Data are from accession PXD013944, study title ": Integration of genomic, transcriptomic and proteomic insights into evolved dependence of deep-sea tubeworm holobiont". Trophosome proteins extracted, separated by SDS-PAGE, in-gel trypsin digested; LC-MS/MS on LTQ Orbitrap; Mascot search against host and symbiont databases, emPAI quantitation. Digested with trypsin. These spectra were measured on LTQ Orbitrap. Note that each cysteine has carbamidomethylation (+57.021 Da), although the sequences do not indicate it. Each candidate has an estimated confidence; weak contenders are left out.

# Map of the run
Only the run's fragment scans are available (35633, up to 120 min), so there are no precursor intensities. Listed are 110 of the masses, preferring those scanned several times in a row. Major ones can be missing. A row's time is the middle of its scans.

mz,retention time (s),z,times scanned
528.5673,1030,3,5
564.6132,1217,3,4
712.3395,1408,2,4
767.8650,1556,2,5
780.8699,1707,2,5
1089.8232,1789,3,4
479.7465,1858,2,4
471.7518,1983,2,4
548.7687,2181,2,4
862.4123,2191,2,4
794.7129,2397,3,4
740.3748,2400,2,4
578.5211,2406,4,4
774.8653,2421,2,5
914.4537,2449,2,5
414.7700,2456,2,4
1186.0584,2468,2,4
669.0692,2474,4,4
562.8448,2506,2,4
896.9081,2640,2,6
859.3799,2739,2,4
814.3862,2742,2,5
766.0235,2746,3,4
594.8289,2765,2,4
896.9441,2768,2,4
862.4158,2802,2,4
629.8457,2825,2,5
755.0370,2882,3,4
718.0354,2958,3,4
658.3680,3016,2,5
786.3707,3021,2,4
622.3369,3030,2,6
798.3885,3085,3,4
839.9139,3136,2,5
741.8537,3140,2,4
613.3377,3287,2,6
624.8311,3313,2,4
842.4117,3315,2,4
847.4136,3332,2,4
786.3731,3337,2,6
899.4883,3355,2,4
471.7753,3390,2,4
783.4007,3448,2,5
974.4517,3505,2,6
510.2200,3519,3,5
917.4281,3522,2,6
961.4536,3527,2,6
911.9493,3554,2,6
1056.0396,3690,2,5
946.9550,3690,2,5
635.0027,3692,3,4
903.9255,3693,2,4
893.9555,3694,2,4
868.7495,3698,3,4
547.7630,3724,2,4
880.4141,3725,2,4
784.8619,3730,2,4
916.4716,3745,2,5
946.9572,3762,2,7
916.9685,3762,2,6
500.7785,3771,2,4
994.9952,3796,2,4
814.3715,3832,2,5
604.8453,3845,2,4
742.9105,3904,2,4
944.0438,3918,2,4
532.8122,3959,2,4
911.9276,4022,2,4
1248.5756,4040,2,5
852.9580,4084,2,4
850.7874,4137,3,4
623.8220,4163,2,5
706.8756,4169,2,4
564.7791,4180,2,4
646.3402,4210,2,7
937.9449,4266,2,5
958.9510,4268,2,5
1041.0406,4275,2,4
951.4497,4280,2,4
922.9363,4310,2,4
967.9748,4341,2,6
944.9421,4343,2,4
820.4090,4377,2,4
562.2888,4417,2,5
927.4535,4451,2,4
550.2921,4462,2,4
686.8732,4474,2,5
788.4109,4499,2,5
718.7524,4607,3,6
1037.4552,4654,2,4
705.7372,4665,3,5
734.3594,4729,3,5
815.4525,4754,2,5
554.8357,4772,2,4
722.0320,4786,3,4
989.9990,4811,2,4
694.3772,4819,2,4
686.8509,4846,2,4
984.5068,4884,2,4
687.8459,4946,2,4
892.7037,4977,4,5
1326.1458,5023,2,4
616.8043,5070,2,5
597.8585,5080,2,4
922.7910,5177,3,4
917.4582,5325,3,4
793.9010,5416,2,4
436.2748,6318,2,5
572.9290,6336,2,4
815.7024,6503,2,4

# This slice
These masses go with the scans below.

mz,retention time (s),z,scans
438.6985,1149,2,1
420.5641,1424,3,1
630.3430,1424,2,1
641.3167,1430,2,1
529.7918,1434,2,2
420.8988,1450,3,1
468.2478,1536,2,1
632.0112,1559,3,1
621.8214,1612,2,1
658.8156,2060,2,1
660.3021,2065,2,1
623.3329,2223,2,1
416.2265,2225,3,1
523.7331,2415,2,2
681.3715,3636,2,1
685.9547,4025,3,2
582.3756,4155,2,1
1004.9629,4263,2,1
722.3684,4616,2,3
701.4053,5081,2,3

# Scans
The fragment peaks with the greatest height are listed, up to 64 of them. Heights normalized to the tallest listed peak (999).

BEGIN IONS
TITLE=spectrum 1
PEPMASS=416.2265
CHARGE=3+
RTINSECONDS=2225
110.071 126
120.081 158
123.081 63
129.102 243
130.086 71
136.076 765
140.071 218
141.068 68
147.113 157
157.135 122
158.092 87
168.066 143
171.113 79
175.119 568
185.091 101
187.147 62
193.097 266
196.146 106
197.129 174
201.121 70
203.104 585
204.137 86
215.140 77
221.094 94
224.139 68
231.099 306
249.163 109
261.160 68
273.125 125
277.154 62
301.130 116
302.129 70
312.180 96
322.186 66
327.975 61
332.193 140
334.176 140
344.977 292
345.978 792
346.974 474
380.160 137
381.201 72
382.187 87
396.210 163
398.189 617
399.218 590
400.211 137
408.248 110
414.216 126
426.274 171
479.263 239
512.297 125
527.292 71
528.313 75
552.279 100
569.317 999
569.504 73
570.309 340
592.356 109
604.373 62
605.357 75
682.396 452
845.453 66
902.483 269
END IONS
Ion assignments:
Imm-H: 110.07
Imm-Y: 136.08
y1-NH3: 158.09
y1: 175.12
a2: 203.10
b2: 231.10
y2: 312.18
int LGY: 334.18
y3-H2O: 381.20
y3-NH3: 382.19
y4: 512.30
y5-NH3: 552.28
y5: 569.32
y6: 682.40
y7: 845.45
y8: 902.48
Leading candidate: TELGYLGISHR as its M+1 isotope
How sure: almost certain, 99%

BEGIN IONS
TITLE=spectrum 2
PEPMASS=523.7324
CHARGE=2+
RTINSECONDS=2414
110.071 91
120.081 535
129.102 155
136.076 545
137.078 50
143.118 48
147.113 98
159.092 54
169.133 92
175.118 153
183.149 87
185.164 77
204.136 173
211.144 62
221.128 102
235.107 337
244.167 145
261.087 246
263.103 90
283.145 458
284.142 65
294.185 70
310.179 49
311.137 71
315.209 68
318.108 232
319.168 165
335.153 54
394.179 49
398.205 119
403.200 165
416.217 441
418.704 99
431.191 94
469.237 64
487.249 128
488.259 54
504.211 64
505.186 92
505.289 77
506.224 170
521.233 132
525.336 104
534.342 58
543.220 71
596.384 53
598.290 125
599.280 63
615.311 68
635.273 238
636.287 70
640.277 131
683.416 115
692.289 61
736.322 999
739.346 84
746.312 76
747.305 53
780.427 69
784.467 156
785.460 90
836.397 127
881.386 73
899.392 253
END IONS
Ion assignments:
Imm-F: 120.08
Imm-Y: 136.08
Imm-Y M+1: 137.08
Imm-W: 159.09
y1: 175.12
a2: 283.15
b2: 311.14
y2: 335.15
b3-H2O: 394.18
y3-NH3: 504.21
y3: 521.23
y4: 635.27
y5: 736.32
y6-H2O: 881.39
y6: 899.39
Leading candidate: FYTNWCR
How sure: almost certain, 99%

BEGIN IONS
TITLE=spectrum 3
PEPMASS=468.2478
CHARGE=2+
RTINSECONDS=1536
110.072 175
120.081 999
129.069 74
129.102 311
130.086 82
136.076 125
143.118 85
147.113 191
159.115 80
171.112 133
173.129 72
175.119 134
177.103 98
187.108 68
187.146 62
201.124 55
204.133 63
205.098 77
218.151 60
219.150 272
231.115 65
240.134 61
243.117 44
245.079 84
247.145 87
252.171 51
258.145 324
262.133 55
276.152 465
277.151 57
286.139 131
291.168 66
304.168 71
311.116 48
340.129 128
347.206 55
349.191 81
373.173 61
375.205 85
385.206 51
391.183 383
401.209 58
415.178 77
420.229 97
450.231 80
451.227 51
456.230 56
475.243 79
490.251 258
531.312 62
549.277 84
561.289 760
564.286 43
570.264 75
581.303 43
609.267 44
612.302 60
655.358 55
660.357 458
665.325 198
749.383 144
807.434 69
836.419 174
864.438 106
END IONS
Ion assignments:
Imm-F: 120.08
y1-H2O: 129.10
y1-NH3: 130.09
int VA-CO: 143.12
y1: 147.11
int VA: 171.11
int GF-CO: 177.10
int GF: 205.10
int FV-CO: 219.15
int DE: 245.08
int FV: 247.15
y2-H2O: 258.15
y2: 276.15
int AVD: 286.14
int GFV: 304.17
a4: 347.21
y3-H2O: 373.17
b4: 375.21
int VAVD: 385.21
y3: 391.18
y4: 490.25
y5: 561.29
y6: 660.36
y7: 807.43
y8: 864.44
Leading candidate: AGFVAVDEK
How sure: almost certain, 99%

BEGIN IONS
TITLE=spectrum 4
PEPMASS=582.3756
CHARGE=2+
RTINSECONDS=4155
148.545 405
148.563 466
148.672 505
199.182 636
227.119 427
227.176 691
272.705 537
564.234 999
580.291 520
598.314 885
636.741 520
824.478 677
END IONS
Ion assignments:
a2: 199.18
b2: 227.18
y6: 598.31
y8: 824.48
Leading candidate: LLILLPADAPK
How sure: more likely than not, 65%
Not ruled out: something unlisted (less likely, 35%)

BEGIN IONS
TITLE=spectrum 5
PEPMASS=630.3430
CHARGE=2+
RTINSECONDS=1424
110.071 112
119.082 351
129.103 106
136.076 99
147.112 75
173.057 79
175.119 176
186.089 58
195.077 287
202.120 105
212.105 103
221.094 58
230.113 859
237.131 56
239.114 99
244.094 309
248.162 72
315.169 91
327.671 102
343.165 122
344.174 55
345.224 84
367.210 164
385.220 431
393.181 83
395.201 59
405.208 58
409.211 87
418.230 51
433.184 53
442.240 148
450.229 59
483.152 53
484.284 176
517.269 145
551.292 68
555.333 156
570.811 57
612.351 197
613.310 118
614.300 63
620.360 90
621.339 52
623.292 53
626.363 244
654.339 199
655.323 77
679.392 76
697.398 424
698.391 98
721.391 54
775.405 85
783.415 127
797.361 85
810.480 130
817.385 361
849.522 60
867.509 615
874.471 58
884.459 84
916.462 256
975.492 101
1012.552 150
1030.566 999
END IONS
Ion assignments:
Imm-H: 110.07
y1-H2O: 129.10
Imm-Y: 136.08
y1: 147.11
a2: 202.12
b2-H2O: 212.11
int YG: 221.09
b2: 230.11
int HT: 239.11
y2: 248.16
y3-H2O: 367.21
y3: 385.22
b3: 393.18
y4: 484.28
y5: 555.33
y11-H2O^2: 570.81
parent-H2O^2: 621.34
y6: 626.36
y7-H2O: 679.39
y7: 697.40
y8: 810.48
y9: 867.51
y10-H2O: 1012.55
y10: 1030.57
Leading candidate: TQYGLAAAVHTK
How sure: almost certain, 99%

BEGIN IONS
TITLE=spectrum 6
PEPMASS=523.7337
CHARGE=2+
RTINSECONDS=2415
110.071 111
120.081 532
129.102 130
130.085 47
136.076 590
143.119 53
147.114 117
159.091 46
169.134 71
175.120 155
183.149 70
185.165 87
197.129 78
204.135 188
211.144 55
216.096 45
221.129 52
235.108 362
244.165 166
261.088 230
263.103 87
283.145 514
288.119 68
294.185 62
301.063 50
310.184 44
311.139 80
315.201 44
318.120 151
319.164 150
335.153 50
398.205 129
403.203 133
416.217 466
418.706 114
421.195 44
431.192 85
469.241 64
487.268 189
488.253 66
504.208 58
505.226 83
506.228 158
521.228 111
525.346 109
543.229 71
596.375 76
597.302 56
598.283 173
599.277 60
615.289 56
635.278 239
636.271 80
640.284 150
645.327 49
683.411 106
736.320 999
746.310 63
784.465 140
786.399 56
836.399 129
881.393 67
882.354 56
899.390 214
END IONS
Same precursor as scan 2 and at about the same time. Shared peaks include scan 2's b2, y1, y2, y3, y4, y5 and y6.
Ion assignments:
Imm-F: 120.08
Imm-Y: 136.08
Imm-W: 159.09
y1: 175.12
a2: 283.15
b2: 311.14
y2-NH3: 318.12
y2: 335.15
y3-NH3: 504.21
y3: 521.23
y4: 635.28
y5: 736.32
y6-NH3: 882.35
y6: 899.39
Leading candidate: FYTNWCR
How sure: highly likely, 90%

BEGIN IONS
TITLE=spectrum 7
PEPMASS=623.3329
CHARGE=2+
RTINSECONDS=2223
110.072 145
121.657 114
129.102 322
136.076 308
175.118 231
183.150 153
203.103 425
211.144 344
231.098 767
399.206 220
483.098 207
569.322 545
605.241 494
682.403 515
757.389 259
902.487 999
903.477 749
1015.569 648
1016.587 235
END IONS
Ion assignments:
Imm-H: 110.07
Imm-Y: 136.08
y1: 175.12
a2: 203.10
b2: 231.10
y3: 399.21
y5: 569.32
y6: 682.40
y8: 902.49
y9: 1015.57
Leading candidate: TELGYLGISHR
How sure: almost certain, 99%

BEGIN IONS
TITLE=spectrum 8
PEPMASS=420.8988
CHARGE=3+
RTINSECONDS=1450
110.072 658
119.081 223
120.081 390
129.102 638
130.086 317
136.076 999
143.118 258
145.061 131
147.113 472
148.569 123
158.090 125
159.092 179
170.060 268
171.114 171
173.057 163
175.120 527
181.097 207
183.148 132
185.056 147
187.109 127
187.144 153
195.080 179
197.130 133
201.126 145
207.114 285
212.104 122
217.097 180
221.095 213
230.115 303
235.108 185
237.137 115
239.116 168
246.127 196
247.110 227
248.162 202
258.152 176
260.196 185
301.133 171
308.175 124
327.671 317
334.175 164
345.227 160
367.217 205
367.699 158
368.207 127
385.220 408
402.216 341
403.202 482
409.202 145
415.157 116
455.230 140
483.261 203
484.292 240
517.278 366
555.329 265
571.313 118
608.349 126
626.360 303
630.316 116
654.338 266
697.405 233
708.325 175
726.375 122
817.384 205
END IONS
Ion assignments:
Imm-H: 110.07
y1-H2O: 129.10
y1-NH3: 130.09
Imm-Y: 136.08
y1: 147.11
b2-H2O: 212.10
b2: 230.12
y2: 248.16
int AVH: 308.18
int YGL: 334.18
y3: 385.22
y4: 484.29
y5: 555.33
y11-NH3^2: 571.31
y6-H2O: 608.35
y6: 626.36
y7: 697.41
Leading candidate: TQYGLAAAVHTK as its M+1 isotope
How sure: almost certain, 99%

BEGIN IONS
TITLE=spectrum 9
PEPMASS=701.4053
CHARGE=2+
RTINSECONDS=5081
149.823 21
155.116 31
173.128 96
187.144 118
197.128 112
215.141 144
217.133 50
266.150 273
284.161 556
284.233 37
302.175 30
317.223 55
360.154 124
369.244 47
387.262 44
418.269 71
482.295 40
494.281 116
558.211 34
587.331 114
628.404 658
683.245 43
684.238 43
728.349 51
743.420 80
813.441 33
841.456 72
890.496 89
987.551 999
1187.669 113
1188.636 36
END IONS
Ion assignments:
a2: 187.14
b2-H2O: 197.13
b2: 215.14
b3-H2O: 284.16
b3: 302.18
y3: 317.22
int PFD: 360.15
y4: 418.27
int PLTGL: 482.30
y9^2: 494.28
y6: 628.40
y7: 743.42
y8: 890.50
y9: 987.55
y11: 1187.67
Leading candidate: ITSIPFDPLTGLK
How sure: almost certain, 99%

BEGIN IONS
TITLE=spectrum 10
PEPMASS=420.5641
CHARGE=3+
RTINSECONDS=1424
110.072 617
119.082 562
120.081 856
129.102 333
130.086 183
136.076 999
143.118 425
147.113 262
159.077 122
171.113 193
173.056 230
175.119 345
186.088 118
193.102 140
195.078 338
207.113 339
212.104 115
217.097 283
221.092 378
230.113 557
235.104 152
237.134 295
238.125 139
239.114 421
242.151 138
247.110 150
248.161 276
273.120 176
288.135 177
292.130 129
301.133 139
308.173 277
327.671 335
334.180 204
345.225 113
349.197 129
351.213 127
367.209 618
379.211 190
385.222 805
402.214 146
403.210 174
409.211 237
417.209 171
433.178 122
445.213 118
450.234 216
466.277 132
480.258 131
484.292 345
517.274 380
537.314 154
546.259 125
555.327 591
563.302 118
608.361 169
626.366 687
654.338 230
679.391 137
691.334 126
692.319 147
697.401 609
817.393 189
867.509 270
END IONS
The same neutral mass as scan 5, at another charge and at about the same time. The peaks in common include that scan's y1, y2, y3, y4, y5, y6, y7 and y9.
Ion assignments:
Imm-H: 110.07
y1-H2O: 129.10
y1-NH3: 130.09
Imm-Y: 136.08
int GL-CO: 143.12
y1: 147.11
int GL: 171.11
b2-H2O: 212.10
int YG: 221.09
b2: 230.11
int VH: 237.13
int HT: 239.11
int GLA: 242.15
y2: 248.16
int QY: 292.13
int AVH: 308.17
y7^2: 349.20
y3-H2O: 367.21
int AAVH: 379.21
y3: 385.22
b4-NH3: 433.18
y4-H2O: 466.28
y4: 484.29
y5-H2O: 537.31
b5-NH3: 546.26
y5: 555.33
y6-H2O: 608.36
y6: 626.37
y7-H2O: 679.39
y7: 697.40
y9: 867.51
Leading candidate: TQYGLAAAVHTK
How sure: almost certain, 99%

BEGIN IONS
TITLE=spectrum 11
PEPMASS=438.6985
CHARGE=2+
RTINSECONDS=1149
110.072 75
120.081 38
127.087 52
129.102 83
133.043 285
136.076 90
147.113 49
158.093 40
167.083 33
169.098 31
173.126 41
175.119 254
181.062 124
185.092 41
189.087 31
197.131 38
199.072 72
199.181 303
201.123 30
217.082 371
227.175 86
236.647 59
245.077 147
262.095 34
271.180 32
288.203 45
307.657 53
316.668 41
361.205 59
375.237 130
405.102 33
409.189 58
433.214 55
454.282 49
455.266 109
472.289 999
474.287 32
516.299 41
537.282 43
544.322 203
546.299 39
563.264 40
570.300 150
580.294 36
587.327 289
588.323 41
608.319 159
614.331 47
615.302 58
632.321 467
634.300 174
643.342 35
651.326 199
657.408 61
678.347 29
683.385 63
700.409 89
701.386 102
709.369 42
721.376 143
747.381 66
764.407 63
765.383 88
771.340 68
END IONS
Ion assignments:
Imm-C(cam): 133.04
y1-NH3: 158.09
int PS-H2O: 167.08
y1: 175.12
int PS: 185.09
int SI: 201.12
a2: 217.08
y4^2: 236.65
b2: 245.08
y2-NH3: 271.18
y2: 288.20
y5-H2O^2: 307.66
y5^2: 316.67
y3: 375.24
b3: 405.10
y4-H2O: 454.28
y4-NH3: 455.27
y4: 472.29
y5-NH3: 615.30
y5: 632.32
Leading candidate: DECPSIR
How sure: almost certain, 98%

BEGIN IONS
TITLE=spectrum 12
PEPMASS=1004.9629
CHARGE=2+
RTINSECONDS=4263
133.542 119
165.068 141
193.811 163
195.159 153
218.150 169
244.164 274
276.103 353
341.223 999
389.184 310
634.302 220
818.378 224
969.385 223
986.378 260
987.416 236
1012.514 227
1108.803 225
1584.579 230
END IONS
Ion assignments:
y2: 218.15
b2: 276.10
b3: 389.18
y6: 634.30
b8-NH3: 987.42
Leading candidate: M(ox)QIEELEDELQATEDAK as its M+1 isotope
How sure: highly likely, 90%

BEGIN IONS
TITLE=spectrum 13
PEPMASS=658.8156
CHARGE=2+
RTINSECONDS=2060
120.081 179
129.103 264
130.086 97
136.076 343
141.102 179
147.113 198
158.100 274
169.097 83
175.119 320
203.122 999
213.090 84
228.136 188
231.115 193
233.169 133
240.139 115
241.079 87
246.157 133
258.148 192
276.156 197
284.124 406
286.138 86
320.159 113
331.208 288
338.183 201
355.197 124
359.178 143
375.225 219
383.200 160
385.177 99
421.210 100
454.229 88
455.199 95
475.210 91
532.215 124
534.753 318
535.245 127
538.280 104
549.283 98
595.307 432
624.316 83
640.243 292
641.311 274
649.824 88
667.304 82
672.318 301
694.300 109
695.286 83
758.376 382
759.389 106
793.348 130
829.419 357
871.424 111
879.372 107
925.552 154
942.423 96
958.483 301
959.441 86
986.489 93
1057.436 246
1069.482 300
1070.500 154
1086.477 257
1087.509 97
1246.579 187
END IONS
Ion assignments:
y1-H2O: 129.10
y1-NH3: 130.09
Imm-Y: 136.08
y1: 147.11
a2: 203.12
b2: 231.12
y2-H2O: 258.15
y2: 276.16
int GYV: 320.16
b3: 359.18
y3: 375.23
y9-H2O^2: 534.75
y9-NH3^2: 535.25
y4: 538.28
y5: 595.31
y6: 758.38
y7: 829.42
y9-NH3: 1069.48
Leading candidate: MVQEAYGYVEK
How sure: almost certain, 99%

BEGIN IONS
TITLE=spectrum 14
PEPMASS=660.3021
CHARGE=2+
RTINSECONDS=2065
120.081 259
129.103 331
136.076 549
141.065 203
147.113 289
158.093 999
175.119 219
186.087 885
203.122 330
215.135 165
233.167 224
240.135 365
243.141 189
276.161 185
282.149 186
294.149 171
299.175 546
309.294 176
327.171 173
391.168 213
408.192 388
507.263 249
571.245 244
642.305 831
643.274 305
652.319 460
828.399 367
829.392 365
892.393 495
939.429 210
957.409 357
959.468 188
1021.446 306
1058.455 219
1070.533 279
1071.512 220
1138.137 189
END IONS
Ion assignments:
y1-H2O: 129.10
Imm-Y: 136.08
y1: 147.11
a2: 158.09
b2: 186.09
b3-NH3: 282.15
y2: 294.15
b3: 299.18
y3-NH3: 391.17
y3: 408.19
y4: 571.25
y7: 892.39
y8: 1021.45
Leading candidate: NALESYAYNM(ox)K
How sure: almost certain, 99%

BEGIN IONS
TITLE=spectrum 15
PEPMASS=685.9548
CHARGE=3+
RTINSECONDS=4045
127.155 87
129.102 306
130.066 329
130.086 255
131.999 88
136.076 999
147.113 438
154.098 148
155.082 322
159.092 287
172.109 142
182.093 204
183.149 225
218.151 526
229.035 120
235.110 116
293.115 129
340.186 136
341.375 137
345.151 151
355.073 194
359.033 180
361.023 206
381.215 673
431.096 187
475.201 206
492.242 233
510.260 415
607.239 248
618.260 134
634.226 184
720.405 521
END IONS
Ion assignments: none
Leading candidate: no confident match

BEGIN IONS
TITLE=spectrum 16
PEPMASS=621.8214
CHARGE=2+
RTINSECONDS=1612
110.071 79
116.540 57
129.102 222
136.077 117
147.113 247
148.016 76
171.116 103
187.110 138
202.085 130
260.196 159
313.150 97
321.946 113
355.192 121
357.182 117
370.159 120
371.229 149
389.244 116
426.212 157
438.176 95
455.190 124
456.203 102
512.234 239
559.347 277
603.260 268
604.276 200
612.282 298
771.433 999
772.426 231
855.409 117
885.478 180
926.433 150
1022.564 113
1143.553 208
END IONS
Ion assignments:
a2: 129.10
y1: 147.11
int SN: 202.09
y2: 260.20
y3-H2O: 371.23
y3: 389.24
b5-NH3: 455.19
int PDGIE: 512.23
y5: 559.35
y7: 771.43
y8: 885.48
y11: 1143.55
Leading candidate: VGSNNPDGIEIK
How sure: almost certain, 98%

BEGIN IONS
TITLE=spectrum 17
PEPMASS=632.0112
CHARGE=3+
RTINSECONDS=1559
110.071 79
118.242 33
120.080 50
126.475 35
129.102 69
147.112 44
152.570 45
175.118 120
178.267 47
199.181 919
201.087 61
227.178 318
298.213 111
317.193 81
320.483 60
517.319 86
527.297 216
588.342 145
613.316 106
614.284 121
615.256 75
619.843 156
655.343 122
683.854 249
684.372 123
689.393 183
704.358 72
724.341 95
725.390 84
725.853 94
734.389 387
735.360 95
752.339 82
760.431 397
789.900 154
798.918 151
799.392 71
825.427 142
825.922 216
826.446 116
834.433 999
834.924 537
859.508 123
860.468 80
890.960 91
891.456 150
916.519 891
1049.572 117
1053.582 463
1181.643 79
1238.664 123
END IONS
Ion assignments:
Imm-H: 110.07
y1: 175.12
a2: 199.18
int AE: 201.09
b2: 227.18
b3: 298.21
y3: 317.19
y5: 517.32
y11^2: 527.30
y6: 588.34
y13^2: 619.84
y14^2: 655.34
y15^2: 683.85
y7: 689.39
y16-H2O^2: 725.39
y16^2: 734.39
y8: 760.43
y17-H2O^2: 789.90
y17^2: 798.92
y18-H2O^2: 825.43
y18-NH3^2: 825.92
y18^2: 834.43
y9: 859.51
b19^2: 860.47
y19^2: 890.96
y19^2 M+1: 891.46
y10: 916.52
y11: 1053.58
y12: 1181.64
y13: 1238.66
Leading candidate: IIAETGAGQHGVATATVAAR
How sure: almost certain, 99%

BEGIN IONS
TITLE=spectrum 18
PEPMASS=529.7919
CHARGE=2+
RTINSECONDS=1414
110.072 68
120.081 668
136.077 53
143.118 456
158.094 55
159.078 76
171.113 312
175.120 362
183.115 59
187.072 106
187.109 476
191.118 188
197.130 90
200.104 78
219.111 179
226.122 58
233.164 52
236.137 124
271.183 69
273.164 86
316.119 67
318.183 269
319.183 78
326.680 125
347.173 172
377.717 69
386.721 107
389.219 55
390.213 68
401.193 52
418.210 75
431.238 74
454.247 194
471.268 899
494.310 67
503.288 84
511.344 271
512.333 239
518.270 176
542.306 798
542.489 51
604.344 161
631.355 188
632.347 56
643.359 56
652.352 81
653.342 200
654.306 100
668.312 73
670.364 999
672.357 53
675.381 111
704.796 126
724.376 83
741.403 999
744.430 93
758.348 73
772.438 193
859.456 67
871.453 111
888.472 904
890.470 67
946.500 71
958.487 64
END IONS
Ion assignments:
Imm-F: 120.08
a2: 143.12
y1-NH3: 158.09
b2: 171.11
y1: 175.12
int FA-CO: 191.12
int AQ: 200.10
int FA: 219.11
b3: 318.18
int FAQ: 347.17
b4: 389.22
int FAQA: 418.21
y4-NH3: 454.25
y4: 471.27
y5: 542.31
y6-NH3: 653.34
y6: 670.36
y7-NH3: 724.38
y7: 741.40
y8: 888.47
Leading candidate: AVFAQAPQAR
How sure: almost certain, 99%

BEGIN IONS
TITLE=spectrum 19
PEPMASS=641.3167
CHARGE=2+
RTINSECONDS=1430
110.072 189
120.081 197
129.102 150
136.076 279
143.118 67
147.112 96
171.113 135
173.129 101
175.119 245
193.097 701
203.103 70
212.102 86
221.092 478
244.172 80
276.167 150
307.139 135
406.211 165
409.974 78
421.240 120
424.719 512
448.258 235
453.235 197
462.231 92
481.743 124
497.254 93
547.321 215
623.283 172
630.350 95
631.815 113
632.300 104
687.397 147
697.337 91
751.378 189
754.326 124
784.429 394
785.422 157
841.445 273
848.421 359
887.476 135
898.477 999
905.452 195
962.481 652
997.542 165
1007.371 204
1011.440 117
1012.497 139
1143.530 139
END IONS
Ion assignments:
Imm-Y: 136.08
y1: 175.12
a2: 193.10
int TT: 203.10
int GGP: 212.10
b2: 221.09
y8^2: 424.72
y4: 448.26
y9^2: 453.24
y10^2: 481.74
y5: 547.32
y7: 751.38
y8-CH4SO: 784.43
y10-CH4SO: 898.48
y9: 905.45
y10: 962.48
y11-CH4SO: 997.54
Leading candidate: GYVGGPGM(ox)VTTAR
How sure: almost certain, 99%

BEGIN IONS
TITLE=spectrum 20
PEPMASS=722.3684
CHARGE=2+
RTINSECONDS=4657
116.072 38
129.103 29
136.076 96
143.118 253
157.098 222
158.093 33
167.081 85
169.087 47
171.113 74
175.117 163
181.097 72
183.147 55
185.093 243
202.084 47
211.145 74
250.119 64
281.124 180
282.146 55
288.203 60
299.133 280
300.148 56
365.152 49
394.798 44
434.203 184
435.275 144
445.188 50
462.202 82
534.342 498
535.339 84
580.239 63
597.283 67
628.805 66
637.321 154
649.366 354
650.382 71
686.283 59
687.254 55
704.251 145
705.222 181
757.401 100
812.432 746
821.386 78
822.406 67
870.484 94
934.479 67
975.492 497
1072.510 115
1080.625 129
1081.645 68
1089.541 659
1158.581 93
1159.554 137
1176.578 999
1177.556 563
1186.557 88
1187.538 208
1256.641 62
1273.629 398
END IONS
Ion assignments:
Imm-Y: 136.08
a2: 143.12
int PS-CO: 157.10
y1-NH3: 158.09
int PS-H2O: 167.08
b2: 171.11
y1: 175.12
int PS: 185.09
int SN: 202.08
int IP: 211.15
int PSN-H2O: 281.12
y2: 288.20
int PSN: 299.13
y3: 435.28
int PSNY: 462.20
y4: 534.34
y10-NH3^2: 628.81
y10^2: 637.32
y5: 649.37
y6: 812.43
y7: 975.49
y8-NH3: 1072.51
y8: 1089.54
y9-H2O: 1158.58
y9-NH3: 1159.55
y9: 1176.58
y10: 1273.63
Leading candidate: GIPSNYYDVFIR
How sure: almost certain, 99%

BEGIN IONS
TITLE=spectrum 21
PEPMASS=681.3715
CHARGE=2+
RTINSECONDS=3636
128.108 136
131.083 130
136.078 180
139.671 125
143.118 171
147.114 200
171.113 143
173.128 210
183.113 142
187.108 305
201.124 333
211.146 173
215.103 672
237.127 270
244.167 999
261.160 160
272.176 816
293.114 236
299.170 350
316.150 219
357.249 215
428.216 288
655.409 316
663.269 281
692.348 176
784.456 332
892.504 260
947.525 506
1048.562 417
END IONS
Ion assignments:
Imm-Y: 136.08
int GL-CO: 143.12
y1: 147.11
int GL: 171.11
int VT-CO: 173.13
int VT-H2O: 183.11
a2: 187.11
int VT: 201.12
int IP: 211.15
b2: 215.10
y2: 244.17
int YE: 293.11
int GLQ: 299.17
int DVT: 316.15
y3: 357.25
int EGLQ: 428.22
y6: 655.41
y7: 784.46
y8: 947.53
y9: 1048.56
Leading candidate: VDVTYEGLQIPK
How sure: almost certain, 99%

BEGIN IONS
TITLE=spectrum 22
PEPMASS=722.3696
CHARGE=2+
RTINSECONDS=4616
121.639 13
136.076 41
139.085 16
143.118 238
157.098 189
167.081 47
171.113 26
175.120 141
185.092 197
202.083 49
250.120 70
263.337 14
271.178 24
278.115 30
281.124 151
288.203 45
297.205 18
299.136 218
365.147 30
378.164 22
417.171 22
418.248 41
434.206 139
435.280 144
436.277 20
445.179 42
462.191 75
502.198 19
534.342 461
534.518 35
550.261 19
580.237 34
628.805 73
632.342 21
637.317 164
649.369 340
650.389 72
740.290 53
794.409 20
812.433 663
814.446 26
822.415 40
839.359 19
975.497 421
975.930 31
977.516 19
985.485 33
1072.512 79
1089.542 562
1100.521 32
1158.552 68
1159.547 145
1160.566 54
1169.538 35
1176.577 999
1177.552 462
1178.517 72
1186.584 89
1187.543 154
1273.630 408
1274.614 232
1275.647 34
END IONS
The same precursor as scan 20. Recurring here: that scan's y4, y5, y6, y7, y8, y9, y10 and y10^2.
Ion assignments:
Imm-Y: 136.08
a2: 143.12
int PS-CO: 157.10
int PS-H2O: 167.08
b2: 171.11
y1: 175.12
int PS: 185.09
int SN: 202.08
int NY-CO: 250.12
y2-NH3: 271.18
int NY: 278.12
int PSN-H2O: 281.12
y2: 288.20
int PSN: 299.14
int SNY: 365.15
int YDV: 378.16
y3-NH3: 418.25
y4: 534.34
y10-NH3^2: 628.81
y5-NH3: 632.34
y10^2: 637.32
y5: 649.37
int PSNYYD: 740.29
y6: 812.43
y7: 975.50
y8-NH3: 1072.51
y8: 1089.54
y9-H2O: 1158.55
y9-NH3: 1159.55
y9: 1176.58
y10: 1273.63
Leading candidate: GIPSNYYDVFIR
How sure: almost certain, 99%

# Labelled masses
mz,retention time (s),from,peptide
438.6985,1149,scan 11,DECPSIR
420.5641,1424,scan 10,TQYGLAAAVHTK
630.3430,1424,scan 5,TQYGLAAAVHTK
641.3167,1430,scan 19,GYVGGPGM(ox)VTTAR
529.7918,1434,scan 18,AVFAQAPQAR
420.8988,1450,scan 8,TQYGLAAAVHTK as its M+1 isotope
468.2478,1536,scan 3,AGFVAVDEK
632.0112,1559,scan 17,IIAETGAGQHGVATATVAAR
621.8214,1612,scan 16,VGSNNPDGIEIK
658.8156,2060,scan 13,MVQEAYGYVEK
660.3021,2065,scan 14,NALESYAYNM(ox)K
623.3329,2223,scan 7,TELGYLGISHR
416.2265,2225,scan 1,TELGYLGISHR as its M+1 isotope
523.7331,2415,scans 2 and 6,FYTNWCR
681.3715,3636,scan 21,VDVTYEGLQIPK
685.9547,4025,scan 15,unknown
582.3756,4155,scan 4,LLILLPADAPK (uncertain)
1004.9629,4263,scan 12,M(ox)QIEELEDELQATEDAK as its M+1 isotope
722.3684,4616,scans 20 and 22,GIPSNYYDVFIR
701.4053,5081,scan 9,ITSIPFDPLTGLK